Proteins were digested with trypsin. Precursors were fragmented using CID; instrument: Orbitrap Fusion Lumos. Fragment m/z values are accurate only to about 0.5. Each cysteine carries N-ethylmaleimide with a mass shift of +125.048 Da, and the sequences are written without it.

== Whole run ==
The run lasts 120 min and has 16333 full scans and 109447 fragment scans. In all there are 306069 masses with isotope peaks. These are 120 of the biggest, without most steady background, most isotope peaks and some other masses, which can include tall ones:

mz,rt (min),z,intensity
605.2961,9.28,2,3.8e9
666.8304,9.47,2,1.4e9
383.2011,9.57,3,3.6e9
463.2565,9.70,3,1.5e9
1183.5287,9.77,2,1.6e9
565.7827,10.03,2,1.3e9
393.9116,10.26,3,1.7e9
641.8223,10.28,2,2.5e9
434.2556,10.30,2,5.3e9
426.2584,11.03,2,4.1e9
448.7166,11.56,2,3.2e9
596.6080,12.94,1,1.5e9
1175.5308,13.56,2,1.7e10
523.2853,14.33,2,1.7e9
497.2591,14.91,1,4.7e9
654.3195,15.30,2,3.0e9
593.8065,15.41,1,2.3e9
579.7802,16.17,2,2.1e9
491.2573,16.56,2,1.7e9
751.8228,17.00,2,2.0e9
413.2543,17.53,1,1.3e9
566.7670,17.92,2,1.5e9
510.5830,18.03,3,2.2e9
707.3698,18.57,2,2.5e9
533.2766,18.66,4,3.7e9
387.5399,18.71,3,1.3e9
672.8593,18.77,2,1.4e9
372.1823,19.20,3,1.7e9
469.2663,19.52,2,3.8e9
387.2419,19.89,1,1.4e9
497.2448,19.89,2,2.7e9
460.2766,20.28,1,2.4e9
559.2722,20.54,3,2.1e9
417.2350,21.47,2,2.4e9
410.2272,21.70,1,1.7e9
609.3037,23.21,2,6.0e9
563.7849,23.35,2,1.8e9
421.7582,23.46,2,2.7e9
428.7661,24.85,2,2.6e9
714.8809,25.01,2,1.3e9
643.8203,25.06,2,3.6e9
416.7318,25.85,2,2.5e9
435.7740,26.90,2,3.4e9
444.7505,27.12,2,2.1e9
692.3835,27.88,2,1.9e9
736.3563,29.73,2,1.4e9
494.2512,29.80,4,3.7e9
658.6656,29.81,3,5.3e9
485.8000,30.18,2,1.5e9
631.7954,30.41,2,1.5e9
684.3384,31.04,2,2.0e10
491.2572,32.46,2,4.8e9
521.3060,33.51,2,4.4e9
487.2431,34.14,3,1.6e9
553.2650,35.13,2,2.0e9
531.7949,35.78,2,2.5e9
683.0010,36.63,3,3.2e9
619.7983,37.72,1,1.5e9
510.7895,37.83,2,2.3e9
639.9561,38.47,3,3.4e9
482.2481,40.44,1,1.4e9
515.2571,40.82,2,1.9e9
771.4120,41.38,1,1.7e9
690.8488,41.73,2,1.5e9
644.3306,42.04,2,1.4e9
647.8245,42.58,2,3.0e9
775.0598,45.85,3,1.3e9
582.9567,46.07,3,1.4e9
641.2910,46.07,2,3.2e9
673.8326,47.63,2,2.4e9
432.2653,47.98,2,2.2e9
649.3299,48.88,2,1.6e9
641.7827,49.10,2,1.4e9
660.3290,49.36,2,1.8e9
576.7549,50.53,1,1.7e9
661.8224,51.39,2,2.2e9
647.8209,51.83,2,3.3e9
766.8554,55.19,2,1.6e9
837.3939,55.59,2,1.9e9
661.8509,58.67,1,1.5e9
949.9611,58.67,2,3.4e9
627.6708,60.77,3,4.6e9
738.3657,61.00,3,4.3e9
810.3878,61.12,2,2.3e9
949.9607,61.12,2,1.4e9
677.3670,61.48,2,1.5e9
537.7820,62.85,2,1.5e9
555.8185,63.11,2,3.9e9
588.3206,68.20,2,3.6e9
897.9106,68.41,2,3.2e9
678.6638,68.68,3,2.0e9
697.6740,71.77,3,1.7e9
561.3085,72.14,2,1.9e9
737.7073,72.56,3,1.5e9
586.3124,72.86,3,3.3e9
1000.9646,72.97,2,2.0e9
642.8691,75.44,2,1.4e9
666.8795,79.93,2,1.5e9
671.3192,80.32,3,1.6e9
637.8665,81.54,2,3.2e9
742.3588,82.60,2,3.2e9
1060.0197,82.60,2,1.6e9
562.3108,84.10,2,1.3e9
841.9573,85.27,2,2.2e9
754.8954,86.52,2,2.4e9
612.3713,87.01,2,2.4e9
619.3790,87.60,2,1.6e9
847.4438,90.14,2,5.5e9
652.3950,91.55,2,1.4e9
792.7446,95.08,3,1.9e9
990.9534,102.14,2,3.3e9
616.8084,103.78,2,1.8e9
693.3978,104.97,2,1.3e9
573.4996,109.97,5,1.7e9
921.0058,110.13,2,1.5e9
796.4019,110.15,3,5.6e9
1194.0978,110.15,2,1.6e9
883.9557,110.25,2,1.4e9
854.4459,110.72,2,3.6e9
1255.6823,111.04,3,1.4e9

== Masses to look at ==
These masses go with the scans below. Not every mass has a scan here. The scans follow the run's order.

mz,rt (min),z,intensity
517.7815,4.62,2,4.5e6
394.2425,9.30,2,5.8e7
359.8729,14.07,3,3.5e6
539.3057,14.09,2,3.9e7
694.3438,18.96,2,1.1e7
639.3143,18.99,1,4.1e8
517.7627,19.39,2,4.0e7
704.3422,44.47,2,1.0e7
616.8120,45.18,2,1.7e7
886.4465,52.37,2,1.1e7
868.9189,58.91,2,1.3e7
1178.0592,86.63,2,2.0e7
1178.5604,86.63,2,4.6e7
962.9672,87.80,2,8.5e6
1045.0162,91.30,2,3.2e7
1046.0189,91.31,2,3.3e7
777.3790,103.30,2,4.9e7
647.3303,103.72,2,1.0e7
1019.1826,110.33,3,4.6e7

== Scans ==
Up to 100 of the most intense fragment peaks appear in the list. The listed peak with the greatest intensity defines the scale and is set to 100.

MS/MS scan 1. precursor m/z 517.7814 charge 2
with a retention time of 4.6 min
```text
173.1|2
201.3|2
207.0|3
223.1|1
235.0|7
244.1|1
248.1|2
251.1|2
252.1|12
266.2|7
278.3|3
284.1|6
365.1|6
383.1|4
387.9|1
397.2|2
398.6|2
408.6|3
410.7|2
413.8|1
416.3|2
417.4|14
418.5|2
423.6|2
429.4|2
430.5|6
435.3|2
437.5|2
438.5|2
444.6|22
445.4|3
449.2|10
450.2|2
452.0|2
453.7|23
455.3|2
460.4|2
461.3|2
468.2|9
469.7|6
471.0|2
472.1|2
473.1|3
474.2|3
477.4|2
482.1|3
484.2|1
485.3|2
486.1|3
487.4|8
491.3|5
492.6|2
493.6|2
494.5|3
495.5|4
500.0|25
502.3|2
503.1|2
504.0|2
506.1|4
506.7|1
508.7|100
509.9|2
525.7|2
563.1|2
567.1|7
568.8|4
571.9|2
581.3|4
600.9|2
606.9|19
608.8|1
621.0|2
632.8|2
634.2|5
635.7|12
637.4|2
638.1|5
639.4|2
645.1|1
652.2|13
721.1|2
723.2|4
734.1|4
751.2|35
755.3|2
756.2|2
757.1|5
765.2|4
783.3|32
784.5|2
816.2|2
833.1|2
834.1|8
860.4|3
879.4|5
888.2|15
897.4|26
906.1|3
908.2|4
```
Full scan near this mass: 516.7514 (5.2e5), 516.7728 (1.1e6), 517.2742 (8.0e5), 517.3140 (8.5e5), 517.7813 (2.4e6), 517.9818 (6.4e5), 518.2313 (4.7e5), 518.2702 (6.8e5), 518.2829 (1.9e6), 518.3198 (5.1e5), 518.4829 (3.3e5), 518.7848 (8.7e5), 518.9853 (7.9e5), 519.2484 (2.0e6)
Assignment: HNMAIAIHK (0.99)
Fragment ions:
  235.0 b2-NH3
  252.1 b2
  284.1 y2
  365.1 b3-H2O
  383.1 b3
  444.6 b8++
  449.2 y8++
  468.2 y4
  508.7 precursor-H2O++
  567.1 b5
  581.3 y5
  621.0 b6-NH3
  638.1 b6
  652.2 y6
  734.1 b7-NH3
  751.2 b7
  783.3 y7
  784.5 y7 isotope
  888.2 b8
  897.4 y8

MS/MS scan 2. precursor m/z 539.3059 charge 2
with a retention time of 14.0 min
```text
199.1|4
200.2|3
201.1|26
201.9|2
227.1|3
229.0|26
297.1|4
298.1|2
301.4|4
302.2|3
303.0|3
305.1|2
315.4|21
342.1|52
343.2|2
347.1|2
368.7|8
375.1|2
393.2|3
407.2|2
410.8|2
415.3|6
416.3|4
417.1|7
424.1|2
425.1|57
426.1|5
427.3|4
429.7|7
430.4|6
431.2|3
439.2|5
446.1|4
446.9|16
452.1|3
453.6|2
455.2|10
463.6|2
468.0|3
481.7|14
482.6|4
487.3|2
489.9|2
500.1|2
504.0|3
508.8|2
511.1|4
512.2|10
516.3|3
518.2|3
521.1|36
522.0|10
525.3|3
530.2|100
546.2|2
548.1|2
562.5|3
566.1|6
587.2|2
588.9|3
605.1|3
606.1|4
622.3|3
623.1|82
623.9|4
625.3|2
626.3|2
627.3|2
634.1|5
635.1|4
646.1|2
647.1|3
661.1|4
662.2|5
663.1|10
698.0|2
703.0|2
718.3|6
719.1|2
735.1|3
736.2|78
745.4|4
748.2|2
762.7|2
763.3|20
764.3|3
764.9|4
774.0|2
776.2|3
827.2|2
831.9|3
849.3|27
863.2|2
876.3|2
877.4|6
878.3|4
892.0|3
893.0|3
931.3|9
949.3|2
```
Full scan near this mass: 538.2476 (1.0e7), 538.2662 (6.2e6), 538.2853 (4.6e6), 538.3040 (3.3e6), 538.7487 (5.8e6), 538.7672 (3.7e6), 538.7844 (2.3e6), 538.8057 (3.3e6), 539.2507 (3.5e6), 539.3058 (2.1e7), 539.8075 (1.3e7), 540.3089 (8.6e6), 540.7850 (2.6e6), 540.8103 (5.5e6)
Assignment: DIILGNHPAK (0.99)
Fragment ions:
  201.1 a2 or y2-NH3
  229.0 b2
  297.1 y3-H2O
  315.4 y3
  342.1 b3
  425.1 y8++
  452.1 y4
  455.2 b4
  481.7 y9++
  512.2 b5
  530.2 precursor-H2O++
  623.1 y6
  623.9 y6 isotope
  626.3 b6
  736.2 y7
  763.3 b7
  764.3 b7 isotope
  849.3 y8
  931.3 b9

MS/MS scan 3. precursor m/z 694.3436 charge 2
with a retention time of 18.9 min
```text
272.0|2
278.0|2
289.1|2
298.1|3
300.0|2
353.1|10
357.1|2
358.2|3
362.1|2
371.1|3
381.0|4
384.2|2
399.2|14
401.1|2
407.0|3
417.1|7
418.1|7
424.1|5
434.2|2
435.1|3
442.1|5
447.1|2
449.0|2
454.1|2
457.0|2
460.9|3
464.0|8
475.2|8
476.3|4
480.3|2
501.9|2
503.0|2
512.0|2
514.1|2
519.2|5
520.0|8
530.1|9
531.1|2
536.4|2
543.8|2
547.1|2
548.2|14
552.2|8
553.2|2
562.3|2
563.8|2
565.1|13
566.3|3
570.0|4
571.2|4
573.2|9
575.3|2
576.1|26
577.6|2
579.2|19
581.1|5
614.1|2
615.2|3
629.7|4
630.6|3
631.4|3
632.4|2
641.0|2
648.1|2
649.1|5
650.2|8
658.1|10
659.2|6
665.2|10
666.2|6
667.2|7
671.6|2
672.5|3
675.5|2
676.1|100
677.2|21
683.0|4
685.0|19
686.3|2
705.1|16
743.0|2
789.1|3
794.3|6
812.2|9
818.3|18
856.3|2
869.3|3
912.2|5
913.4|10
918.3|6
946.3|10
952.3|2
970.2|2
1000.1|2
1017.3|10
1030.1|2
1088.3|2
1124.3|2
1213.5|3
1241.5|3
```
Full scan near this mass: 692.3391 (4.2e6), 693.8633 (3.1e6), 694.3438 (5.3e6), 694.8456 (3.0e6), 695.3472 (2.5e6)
Assignment: ELQAQLEGTENR (0.99)
Fragment ions:
  272.0 y2-NH3
  353.1 b3-H2O or y6++
  371.1 b3
  424.1 b4-H2O
  442.1 b4
  519.2 y4
  552.2 b5-H2O
  570.0 b5
  573.2 y10++
  576.1 y5
  665.2 b6-H2O
  685.0 precursor-H2O++
  705.1 y6
  794.3 b7-H2O
  812.2 b7
  818.3 y7
  869.3 b8
  946.3 y8
  952.3 b9-H2O
  1017.3 y9
  1213.5 b11
  1241.5 y11-NH3

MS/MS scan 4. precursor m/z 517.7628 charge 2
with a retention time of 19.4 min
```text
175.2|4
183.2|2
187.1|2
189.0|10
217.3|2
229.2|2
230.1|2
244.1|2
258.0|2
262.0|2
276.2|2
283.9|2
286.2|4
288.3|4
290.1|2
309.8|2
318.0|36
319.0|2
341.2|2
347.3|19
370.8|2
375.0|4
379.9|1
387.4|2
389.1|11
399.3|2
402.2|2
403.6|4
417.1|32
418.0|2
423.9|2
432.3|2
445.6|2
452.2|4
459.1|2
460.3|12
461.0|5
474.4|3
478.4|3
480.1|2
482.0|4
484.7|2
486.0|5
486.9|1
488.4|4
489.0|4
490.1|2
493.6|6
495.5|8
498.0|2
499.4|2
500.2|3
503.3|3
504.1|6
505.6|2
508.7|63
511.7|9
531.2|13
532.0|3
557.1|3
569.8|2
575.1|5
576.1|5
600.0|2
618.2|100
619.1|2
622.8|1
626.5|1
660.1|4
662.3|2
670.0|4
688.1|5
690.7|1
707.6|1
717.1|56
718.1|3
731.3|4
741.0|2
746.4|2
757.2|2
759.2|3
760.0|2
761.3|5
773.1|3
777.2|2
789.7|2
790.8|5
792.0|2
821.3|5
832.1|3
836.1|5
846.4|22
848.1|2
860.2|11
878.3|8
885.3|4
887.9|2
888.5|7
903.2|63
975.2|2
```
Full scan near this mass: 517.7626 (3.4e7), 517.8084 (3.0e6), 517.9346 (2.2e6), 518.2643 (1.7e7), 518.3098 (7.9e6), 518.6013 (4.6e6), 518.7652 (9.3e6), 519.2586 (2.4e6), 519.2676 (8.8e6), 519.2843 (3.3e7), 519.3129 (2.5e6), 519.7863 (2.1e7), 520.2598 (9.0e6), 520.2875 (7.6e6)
Assignment: MGEVSALAEK (0.99)
Fragment ions:
  189.0 b2
  318.0 b3
  347.3 y3
  389.1 a4
  417.1 b4
  418.0 b4 isotope
  460.3 y4
  504.1 b5
  508.7 precursor-H2O++
  531.2 y5
  557.1 b6-H2O
  575.1 b6
  618.2 y6
  619.1 y6 isotope
  717.1 y7
  718.1 y7 isotope
  759.2 b8
  846.4 y8
  860.2 a9
  903.2 y9

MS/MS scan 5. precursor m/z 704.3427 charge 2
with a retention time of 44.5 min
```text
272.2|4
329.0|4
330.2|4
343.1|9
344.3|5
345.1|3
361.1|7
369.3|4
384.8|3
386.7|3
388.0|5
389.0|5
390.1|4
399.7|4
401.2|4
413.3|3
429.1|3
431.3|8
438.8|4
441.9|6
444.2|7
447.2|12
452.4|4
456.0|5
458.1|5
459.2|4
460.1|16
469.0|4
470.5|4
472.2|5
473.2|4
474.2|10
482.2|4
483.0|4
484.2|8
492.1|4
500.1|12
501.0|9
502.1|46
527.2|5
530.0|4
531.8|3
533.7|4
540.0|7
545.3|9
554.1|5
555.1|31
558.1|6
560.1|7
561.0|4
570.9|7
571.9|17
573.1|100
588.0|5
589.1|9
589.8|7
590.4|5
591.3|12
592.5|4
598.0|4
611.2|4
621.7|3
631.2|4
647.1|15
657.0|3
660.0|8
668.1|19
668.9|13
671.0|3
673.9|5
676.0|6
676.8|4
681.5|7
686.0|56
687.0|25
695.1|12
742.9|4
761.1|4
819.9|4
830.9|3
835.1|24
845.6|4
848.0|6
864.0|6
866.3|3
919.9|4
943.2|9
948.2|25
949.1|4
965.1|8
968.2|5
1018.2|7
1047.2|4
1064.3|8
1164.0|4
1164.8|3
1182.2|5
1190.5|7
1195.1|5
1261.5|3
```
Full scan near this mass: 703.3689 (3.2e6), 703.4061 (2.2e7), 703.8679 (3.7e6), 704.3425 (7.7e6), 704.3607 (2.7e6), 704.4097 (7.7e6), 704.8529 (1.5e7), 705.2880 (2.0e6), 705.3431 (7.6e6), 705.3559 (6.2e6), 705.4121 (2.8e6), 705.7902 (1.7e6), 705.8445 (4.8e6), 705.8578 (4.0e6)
Assignment: SSDAVLMGSIGGDAK (0.99)
Fragment ions:
  441.9 b5-H2O
  447.2 y5
  460.1 b5
  555.1 b6-H2O
  560.1 y6
  573.1 b6
  647.1 y7
  686.0 b7-H2O
  687.0 b7-H2O isotope
  695.1 precursor-H2O++
  761.1 b8
  835.1 y9
  943.2 b10-H2O
  948.2 y10
  949.1 y10 isotope
  1018.2 b11
  1190.5 b13
  1261.5 b14

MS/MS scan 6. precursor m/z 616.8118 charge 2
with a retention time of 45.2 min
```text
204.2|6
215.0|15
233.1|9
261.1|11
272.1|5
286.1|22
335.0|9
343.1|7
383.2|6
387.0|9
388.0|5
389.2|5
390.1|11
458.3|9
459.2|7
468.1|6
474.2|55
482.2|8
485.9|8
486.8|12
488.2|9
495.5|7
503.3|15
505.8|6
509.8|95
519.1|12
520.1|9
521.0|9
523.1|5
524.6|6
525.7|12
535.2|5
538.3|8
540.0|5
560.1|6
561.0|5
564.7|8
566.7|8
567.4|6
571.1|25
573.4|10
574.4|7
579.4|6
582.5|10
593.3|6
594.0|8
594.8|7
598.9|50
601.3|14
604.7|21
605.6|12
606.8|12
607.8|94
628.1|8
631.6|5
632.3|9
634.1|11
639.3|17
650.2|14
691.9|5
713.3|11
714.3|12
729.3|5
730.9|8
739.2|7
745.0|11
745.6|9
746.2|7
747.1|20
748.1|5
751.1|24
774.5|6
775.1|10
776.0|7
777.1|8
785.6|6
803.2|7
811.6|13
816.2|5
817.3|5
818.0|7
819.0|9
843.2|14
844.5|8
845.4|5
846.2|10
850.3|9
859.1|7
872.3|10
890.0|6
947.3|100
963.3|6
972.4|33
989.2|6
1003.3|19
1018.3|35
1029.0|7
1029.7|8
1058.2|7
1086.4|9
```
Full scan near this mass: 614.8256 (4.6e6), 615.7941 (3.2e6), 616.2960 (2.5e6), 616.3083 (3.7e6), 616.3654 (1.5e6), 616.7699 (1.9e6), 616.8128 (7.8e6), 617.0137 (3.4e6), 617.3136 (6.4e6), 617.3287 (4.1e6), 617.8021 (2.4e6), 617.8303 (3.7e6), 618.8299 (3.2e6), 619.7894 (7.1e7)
Assignment: VDAPVTDSLMGK (0.99)
Fragment ions:
  204.2 y2
  215.0 b2
  286.1 b3
  335.0 y3
  383.2 b4
  474.2 y9++
  482.2 b5
  509.8 y10++
  535.2 y5
  607.8 precursor-H2O++
  650.2 y6
  751.1 y7
  850.3 y8
  947.3 y9
  1018.3 y10
  1086.4 b11

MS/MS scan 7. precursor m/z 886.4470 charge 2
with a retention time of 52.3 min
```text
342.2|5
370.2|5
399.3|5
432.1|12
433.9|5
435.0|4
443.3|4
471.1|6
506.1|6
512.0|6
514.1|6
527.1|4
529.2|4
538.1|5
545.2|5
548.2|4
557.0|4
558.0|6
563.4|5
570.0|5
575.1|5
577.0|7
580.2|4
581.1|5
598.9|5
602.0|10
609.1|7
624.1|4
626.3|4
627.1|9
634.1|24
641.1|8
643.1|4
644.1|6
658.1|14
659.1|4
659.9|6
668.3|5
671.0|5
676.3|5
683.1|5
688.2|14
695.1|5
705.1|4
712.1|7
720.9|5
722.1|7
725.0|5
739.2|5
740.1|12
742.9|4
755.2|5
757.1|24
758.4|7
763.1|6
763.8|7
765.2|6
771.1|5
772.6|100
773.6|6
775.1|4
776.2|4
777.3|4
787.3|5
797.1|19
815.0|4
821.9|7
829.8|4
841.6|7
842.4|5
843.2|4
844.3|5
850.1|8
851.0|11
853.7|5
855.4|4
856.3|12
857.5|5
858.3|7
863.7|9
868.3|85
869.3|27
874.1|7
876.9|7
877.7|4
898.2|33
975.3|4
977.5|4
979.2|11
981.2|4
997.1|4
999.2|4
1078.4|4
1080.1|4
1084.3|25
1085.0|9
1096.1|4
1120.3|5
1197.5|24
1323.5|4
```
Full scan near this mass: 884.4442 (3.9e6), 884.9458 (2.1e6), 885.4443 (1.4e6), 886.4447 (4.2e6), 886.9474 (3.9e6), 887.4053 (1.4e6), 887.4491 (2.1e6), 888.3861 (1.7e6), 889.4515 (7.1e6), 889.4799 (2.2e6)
Assignment: LNPSYISVTYGAGGGTSK (0.99)
Fragment ions:
  432.1 y5-NH3
  506.1 y6
  557.0 b5-H2O
  558.0 b5-NH3
  575.1 b5
  577.0 y7
  634.1 y8
  688.2 b6
  757.1 b7-H2O
  772.6 y16++
  775.1 b7
  797.1 y9
  856.3 b8-H2O
  898.2 y10
  975.3 b9
  979.2 y11-H2O
  1084.3 y12
  1120.3 b10-H2O
  1197.5 y13
  1323.5 b13

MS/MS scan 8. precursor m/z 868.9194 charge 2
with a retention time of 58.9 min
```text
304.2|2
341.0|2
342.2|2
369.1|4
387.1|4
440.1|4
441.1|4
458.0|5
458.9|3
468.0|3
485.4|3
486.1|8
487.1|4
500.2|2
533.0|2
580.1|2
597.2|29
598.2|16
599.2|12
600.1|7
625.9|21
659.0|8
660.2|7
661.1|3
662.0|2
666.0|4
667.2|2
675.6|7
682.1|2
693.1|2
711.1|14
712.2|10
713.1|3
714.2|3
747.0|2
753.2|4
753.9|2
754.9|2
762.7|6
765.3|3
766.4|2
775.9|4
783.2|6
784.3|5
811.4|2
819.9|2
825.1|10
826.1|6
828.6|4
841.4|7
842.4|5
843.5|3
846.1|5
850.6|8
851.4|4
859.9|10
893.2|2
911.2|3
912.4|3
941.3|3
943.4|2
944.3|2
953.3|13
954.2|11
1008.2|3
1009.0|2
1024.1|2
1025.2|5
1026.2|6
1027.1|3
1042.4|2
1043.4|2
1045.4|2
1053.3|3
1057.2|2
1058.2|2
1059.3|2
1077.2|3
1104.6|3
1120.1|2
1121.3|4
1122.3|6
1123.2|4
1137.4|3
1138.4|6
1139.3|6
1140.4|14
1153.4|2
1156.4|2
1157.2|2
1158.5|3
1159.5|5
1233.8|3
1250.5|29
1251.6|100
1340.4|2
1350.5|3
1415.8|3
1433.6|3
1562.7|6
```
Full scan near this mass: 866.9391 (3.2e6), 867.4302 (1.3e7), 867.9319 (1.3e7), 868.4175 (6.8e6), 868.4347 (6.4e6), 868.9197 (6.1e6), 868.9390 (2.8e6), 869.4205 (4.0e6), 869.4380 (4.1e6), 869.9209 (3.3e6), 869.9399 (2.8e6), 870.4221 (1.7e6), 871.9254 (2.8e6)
Assignment: VGDDVPTVQNPEYFR as its M+1 isotope (0.95)
Fragment ions:
  369.1 b4-H2O
  387.1 b4
  458.0 a5
  486.1 b5
  487.1 b5 isotope
  597.2 y4-NH3
  625.9 y10++
  693.1 y5-H2O
  711.1 y5
  765.3 b8-H2O
  783.2 b8
  825.1 y6
  826.1 y6 isotope
  953.3 y7
  1008.2 b10-NH3
  1122.3 b11
  1123.2 b11 isotope
  1250.5 y10
  1251.6 b12

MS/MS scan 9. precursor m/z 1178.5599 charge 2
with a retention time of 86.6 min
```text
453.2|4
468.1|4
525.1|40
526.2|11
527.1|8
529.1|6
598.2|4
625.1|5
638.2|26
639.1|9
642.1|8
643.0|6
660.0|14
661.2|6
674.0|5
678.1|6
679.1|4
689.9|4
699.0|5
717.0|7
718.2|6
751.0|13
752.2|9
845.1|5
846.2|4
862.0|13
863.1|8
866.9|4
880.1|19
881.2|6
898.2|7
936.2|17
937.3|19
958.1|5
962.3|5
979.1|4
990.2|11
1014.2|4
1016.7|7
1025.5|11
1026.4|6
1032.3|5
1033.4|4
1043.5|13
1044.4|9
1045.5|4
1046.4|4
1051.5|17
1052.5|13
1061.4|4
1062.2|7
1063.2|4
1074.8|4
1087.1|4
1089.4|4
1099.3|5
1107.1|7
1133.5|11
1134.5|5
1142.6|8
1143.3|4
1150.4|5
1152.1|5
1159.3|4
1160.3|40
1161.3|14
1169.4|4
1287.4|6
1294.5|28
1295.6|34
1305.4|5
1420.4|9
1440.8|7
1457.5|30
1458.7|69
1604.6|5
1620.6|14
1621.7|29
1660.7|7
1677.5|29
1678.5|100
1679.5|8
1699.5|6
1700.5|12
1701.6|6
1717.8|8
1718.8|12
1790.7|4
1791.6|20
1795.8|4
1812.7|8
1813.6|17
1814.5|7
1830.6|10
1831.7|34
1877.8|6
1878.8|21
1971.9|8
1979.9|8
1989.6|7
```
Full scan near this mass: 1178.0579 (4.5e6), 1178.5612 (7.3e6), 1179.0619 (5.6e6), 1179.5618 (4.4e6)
Assignment: GTFATSLGYYN[Deamidated]EDGQIIGTGYK (0.85)
Fragment ions:
  468.1 y4
  525.1 y5
  526.2 y5 isotope
  638.2 y6
  639.1 y6 isotope
  678.1 b7
  751.0 y7
  880.1 b9-H2O
  881.2 b9-H2O isotope
  898.2 b9
  936.2 y9
  1043.5 b10-H2O
  1044.4 b10-H2O isotope
  1051.5 y10
  1052.5 y10 isotope
  1061.4 b10
  1159.3 b11-NH3
  1287.4 b12-H2O
  1295.6 y12
  1305.4 b12
  1420.4 b13
  1458.7 y13
  1604.6 y14-NH3
  1621.7 y14
  1660.7 y15-H2O
  1678.5 y15
  1679.5 y15 isotope
  1700.5 b16-H2O
  1718.8 b16
  1791.6 y16
  1813.6 b17-H2O
  1831.7 b17
  1878.8 y17
  1971.9 b19-H2O
  1979.9 y18
  1989.6 b19

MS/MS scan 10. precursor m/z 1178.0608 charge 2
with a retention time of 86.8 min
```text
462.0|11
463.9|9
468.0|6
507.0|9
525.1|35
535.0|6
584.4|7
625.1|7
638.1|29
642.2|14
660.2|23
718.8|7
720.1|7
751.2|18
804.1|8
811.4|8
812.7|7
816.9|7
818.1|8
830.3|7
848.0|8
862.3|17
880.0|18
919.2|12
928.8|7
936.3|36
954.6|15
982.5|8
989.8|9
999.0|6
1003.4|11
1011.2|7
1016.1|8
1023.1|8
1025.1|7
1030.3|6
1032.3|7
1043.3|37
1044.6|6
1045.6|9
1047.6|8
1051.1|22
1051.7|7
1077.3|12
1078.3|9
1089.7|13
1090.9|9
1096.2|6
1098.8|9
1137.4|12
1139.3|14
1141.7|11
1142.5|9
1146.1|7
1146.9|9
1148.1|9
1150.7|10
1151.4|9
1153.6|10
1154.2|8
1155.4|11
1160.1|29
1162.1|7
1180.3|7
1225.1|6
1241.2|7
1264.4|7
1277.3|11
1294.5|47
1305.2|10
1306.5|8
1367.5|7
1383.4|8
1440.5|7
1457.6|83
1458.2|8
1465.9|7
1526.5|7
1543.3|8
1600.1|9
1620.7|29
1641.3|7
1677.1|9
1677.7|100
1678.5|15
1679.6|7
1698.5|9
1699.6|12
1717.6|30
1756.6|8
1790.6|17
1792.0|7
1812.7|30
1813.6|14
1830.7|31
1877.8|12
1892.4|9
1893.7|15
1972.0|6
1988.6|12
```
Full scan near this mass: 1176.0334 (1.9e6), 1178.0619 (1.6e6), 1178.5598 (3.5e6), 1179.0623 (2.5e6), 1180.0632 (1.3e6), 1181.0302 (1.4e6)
Compared with scan 9, the neutral mass is about 1.00 Da lighter. Shared peaks include that scan's y4, y5, y6, y7 and y9.
Assignment: GTFATSLGYYNEDGQIIGTGYK (0.99)
Fragment ions:
  468.0 y4
  525.1 y5
  638.1 y6
  660.2 b7-H2O
  751.2 y7
  830.3 y15-H2O++
  862.3 y8-NH3
  936.3 y9
  989.8 y18++
  1043.3 b10-H2O
  1180.3 y11
  1294.5 y12
  1440.5 y13-NH3
  1457.6 y13
  1620.7 y14
  1677.7 y15
  1699.6 b16-H2O
  1717.6 b16
  1790.6 y16
  1812.7 b17-H2O
  1813.6 b17-H2O isotope
  1830.7 b17
  1877.8 y17

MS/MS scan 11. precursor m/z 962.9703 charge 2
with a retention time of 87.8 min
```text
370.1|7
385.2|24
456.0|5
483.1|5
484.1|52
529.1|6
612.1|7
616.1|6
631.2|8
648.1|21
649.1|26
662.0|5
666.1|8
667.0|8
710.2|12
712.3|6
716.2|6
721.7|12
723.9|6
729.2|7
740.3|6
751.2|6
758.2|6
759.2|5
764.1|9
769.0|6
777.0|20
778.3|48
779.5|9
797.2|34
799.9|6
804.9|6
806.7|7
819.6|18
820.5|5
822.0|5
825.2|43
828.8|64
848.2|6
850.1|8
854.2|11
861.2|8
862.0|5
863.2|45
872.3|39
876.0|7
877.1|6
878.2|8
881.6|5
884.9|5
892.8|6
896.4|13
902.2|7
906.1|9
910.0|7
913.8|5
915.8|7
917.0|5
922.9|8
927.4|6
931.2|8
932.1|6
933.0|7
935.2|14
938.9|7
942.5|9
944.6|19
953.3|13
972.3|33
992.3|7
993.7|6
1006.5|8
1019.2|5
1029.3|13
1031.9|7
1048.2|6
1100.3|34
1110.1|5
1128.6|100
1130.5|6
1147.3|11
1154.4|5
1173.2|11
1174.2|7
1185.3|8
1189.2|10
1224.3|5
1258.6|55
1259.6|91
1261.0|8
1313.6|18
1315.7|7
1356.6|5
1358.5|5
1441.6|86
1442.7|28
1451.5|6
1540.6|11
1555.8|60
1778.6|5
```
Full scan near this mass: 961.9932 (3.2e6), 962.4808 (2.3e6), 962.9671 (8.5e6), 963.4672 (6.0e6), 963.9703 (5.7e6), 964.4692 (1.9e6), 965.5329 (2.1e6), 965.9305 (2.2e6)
Assignment: RVEVPEDFGVGQEITSY (0.99)
Fragment ions:
  370.1 y3
  385.2 b3
  483.1 y4
  484.1 b4
  612.1 y5
  710.2 b6
  740.3 y6
  778.3 b14++
  797.2 y7
  825.2 b7
  828.8 b15++
  872.3 b16++
  896.4 y8
  953.3 y9
  972.3 b8
  1029.3 b9
  1100.3 y10
  1128.6 b10
  1313.6 b12
  1441.6 y13
  1540.6 y14
  1555.8 b14

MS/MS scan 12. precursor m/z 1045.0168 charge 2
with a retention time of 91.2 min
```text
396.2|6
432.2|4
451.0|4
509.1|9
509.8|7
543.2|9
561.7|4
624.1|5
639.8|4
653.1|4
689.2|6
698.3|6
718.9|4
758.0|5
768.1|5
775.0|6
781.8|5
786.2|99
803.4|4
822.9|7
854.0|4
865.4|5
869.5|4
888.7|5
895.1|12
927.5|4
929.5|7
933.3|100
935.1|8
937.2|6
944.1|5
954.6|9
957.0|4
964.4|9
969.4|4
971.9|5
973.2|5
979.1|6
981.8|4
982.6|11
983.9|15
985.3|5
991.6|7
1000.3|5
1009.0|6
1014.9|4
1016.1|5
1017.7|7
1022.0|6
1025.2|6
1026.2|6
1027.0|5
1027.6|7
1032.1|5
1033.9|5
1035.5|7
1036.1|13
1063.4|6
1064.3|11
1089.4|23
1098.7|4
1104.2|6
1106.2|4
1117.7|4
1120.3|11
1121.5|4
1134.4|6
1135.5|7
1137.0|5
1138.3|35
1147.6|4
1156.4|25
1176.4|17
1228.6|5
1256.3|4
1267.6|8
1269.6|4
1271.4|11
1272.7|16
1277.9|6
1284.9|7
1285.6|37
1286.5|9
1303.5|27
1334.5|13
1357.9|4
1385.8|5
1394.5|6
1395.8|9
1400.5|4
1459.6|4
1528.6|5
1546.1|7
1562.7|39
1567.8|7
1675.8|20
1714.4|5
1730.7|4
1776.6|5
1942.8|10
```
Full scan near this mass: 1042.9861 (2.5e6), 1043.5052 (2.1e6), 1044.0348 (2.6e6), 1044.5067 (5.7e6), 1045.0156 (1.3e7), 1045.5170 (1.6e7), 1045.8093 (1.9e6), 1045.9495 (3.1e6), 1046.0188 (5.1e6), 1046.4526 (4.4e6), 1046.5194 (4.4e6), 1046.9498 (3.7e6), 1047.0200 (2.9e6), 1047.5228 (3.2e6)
Assignment: LAGATICGTSGVFPGAEDVAK (0.99)
Fragment ions:
  396.2 b5-H2O
  432.2 y4
  509.1 b6-H2O
  543.2 y5-H2O
  689.2 y7
  781.8 y15++
  786.2 y8
  933.3 y9
  1000.3 b10
  1036.1 precursor-H2O++
  1089.4 y11
  1138.3 b12-H2O
  1156.4 b12
  1176.4 y12
  1285.6 b13-H2O
  1286.5 b13-H2O isotope
  1303.5 b13
  1334.5 y14
  1400.5 b14
  1528.6 b16
  1562.7 y15
  1675.8 y16
  1942.8 b20

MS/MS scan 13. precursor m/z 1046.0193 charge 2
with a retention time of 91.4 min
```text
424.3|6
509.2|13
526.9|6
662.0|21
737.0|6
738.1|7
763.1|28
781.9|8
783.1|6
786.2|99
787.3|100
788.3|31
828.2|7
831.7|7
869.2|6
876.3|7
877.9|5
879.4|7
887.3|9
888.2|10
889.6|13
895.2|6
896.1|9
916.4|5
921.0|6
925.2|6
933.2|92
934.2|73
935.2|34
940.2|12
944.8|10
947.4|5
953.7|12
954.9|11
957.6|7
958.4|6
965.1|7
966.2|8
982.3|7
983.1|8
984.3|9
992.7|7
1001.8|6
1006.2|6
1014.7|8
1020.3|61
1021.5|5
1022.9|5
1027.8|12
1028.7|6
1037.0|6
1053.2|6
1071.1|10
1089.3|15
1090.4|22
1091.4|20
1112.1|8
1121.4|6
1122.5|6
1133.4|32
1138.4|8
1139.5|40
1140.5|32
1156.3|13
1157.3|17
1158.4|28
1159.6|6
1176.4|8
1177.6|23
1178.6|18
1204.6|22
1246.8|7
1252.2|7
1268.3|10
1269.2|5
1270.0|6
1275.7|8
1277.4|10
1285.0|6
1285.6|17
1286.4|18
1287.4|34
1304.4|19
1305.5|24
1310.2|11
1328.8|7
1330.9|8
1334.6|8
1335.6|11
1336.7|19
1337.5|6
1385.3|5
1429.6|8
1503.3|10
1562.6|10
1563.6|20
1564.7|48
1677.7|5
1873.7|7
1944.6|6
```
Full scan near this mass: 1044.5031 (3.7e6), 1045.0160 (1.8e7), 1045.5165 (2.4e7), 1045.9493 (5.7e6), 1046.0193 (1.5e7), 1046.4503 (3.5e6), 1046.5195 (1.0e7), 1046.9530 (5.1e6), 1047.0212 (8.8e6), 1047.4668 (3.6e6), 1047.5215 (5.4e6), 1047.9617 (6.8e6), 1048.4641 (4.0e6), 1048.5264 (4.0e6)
Assignment: LAGATICGTSGVFPGAEDVAK as its M+2 isotope (0.90)
Fragment ions:
  509.2 b6-H2O
  781.9 y15++
  786.2 y8
  916.4 y9-NH3
  933.2 y9
  1089.3 y11
  1138.4 b12-H2O
  1275.7 a13
  1277.4 y13
  1285.6 b13-H2O
  1334.6 y14
  1562.6 y15

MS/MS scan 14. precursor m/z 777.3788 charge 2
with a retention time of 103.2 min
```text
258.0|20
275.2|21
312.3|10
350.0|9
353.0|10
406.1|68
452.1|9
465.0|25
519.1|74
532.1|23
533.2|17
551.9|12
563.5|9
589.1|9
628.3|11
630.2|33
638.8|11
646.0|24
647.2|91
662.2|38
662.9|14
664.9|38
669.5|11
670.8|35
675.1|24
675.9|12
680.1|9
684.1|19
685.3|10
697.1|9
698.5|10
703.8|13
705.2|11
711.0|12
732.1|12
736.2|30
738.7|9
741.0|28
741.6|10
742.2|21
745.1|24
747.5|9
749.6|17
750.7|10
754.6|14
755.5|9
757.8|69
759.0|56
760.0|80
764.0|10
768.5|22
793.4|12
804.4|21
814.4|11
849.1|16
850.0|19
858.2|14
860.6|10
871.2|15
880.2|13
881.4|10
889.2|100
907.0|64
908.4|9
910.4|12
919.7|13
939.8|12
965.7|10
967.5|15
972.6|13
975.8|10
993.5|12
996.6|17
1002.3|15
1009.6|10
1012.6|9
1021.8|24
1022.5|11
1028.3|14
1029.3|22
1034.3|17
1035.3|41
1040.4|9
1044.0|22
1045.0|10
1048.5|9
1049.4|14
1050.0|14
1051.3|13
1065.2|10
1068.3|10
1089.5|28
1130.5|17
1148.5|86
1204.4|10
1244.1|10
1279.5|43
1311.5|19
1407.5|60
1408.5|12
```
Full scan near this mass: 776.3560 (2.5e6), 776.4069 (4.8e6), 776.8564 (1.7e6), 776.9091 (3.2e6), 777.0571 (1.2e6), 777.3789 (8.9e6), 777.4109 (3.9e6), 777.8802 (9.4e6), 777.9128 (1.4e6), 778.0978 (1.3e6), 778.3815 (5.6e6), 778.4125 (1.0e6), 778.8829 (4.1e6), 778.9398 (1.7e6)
Assignment: GEYDSLIEQIMQK (0.99)
Fragment ions:
  258.0 y2-NH3
  275.2 y2
  350.0 b3
  406.1 y3
  465.0 b4
  519.1 y4
  647.2 y5
  768.5 precursor-H2O++
  889.2 y7
  1002.3 y8
  1035.3 b9
  1089.5 y9
  1130.5 b10-H2O
  1148.5 b10
  1204.4 y10
  1279.5 b11
  1407.5 b12
  1408.5 b12 isotope

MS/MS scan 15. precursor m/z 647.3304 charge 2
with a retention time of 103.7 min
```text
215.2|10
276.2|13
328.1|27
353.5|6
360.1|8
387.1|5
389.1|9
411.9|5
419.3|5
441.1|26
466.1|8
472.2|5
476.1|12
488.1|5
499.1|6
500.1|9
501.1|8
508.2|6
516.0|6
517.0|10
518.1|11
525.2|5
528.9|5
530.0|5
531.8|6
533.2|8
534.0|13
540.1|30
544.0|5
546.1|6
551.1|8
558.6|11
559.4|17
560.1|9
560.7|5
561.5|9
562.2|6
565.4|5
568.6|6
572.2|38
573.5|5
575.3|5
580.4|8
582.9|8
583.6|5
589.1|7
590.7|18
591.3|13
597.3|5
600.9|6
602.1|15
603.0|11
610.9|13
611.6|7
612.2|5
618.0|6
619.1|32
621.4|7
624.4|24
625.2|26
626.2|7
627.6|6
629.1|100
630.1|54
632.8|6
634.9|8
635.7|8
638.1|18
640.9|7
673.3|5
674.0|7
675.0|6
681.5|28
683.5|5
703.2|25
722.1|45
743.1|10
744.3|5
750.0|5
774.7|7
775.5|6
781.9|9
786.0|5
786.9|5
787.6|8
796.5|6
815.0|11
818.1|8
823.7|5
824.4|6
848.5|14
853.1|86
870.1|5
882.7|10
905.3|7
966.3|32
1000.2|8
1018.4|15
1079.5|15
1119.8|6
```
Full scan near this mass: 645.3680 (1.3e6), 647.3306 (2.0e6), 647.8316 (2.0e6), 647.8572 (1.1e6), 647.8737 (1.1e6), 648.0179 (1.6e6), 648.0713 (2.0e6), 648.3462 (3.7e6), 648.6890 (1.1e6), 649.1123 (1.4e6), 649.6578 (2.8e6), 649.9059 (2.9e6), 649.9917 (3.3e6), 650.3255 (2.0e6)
Assignment: DVLLMMDSLTR (0.99)
Fragment ions:
  215.2 b2
  276.2 y2
  328.1 b3
  389.1 y3
  441.1 b4
  476.1 y4
  540.1 y9++
  572.2 b5
  591.3 y5
  638.1 precursor-H2O++
  703.2 b6
  722.1 y6
  853.1 y7
  905.3 b8
  966.3 y8
  1018.4 b9
  1079.5 y9

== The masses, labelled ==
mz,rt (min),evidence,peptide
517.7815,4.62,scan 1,HNMAIAIHK
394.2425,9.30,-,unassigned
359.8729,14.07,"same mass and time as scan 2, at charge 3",DIILGNHPAK
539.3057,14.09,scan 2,DIILGNHPAK
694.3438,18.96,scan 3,ELQAQLEGTENR
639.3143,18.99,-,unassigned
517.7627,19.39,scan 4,MGEVSALAEK
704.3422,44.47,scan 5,SSDAVLMGSIGGDAK
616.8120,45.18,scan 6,VDAPVTDSLMGK
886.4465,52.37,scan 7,LNPSYISVTYGAGGGTSK
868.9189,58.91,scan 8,VGDDVPTVQNPEYFR as its M+1 isotope
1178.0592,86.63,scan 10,GTFATSLGYYNEDGQIIGTGYK
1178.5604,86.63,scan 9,GTFATSLGYYN[Deamidated]EDGQIIGTGYK
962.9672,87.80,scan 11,RVEVPEDFGVGQEITSY
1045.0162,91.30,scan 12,LAGATICGTSGVFPGAEDVAK
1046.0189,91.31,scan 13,LAGATICGTSGVFPGAEDVAK as its M+2 isotope
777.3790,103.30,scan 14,GEYDSLIEQIMQK
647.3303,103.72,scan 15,DVLLMMDSLTR
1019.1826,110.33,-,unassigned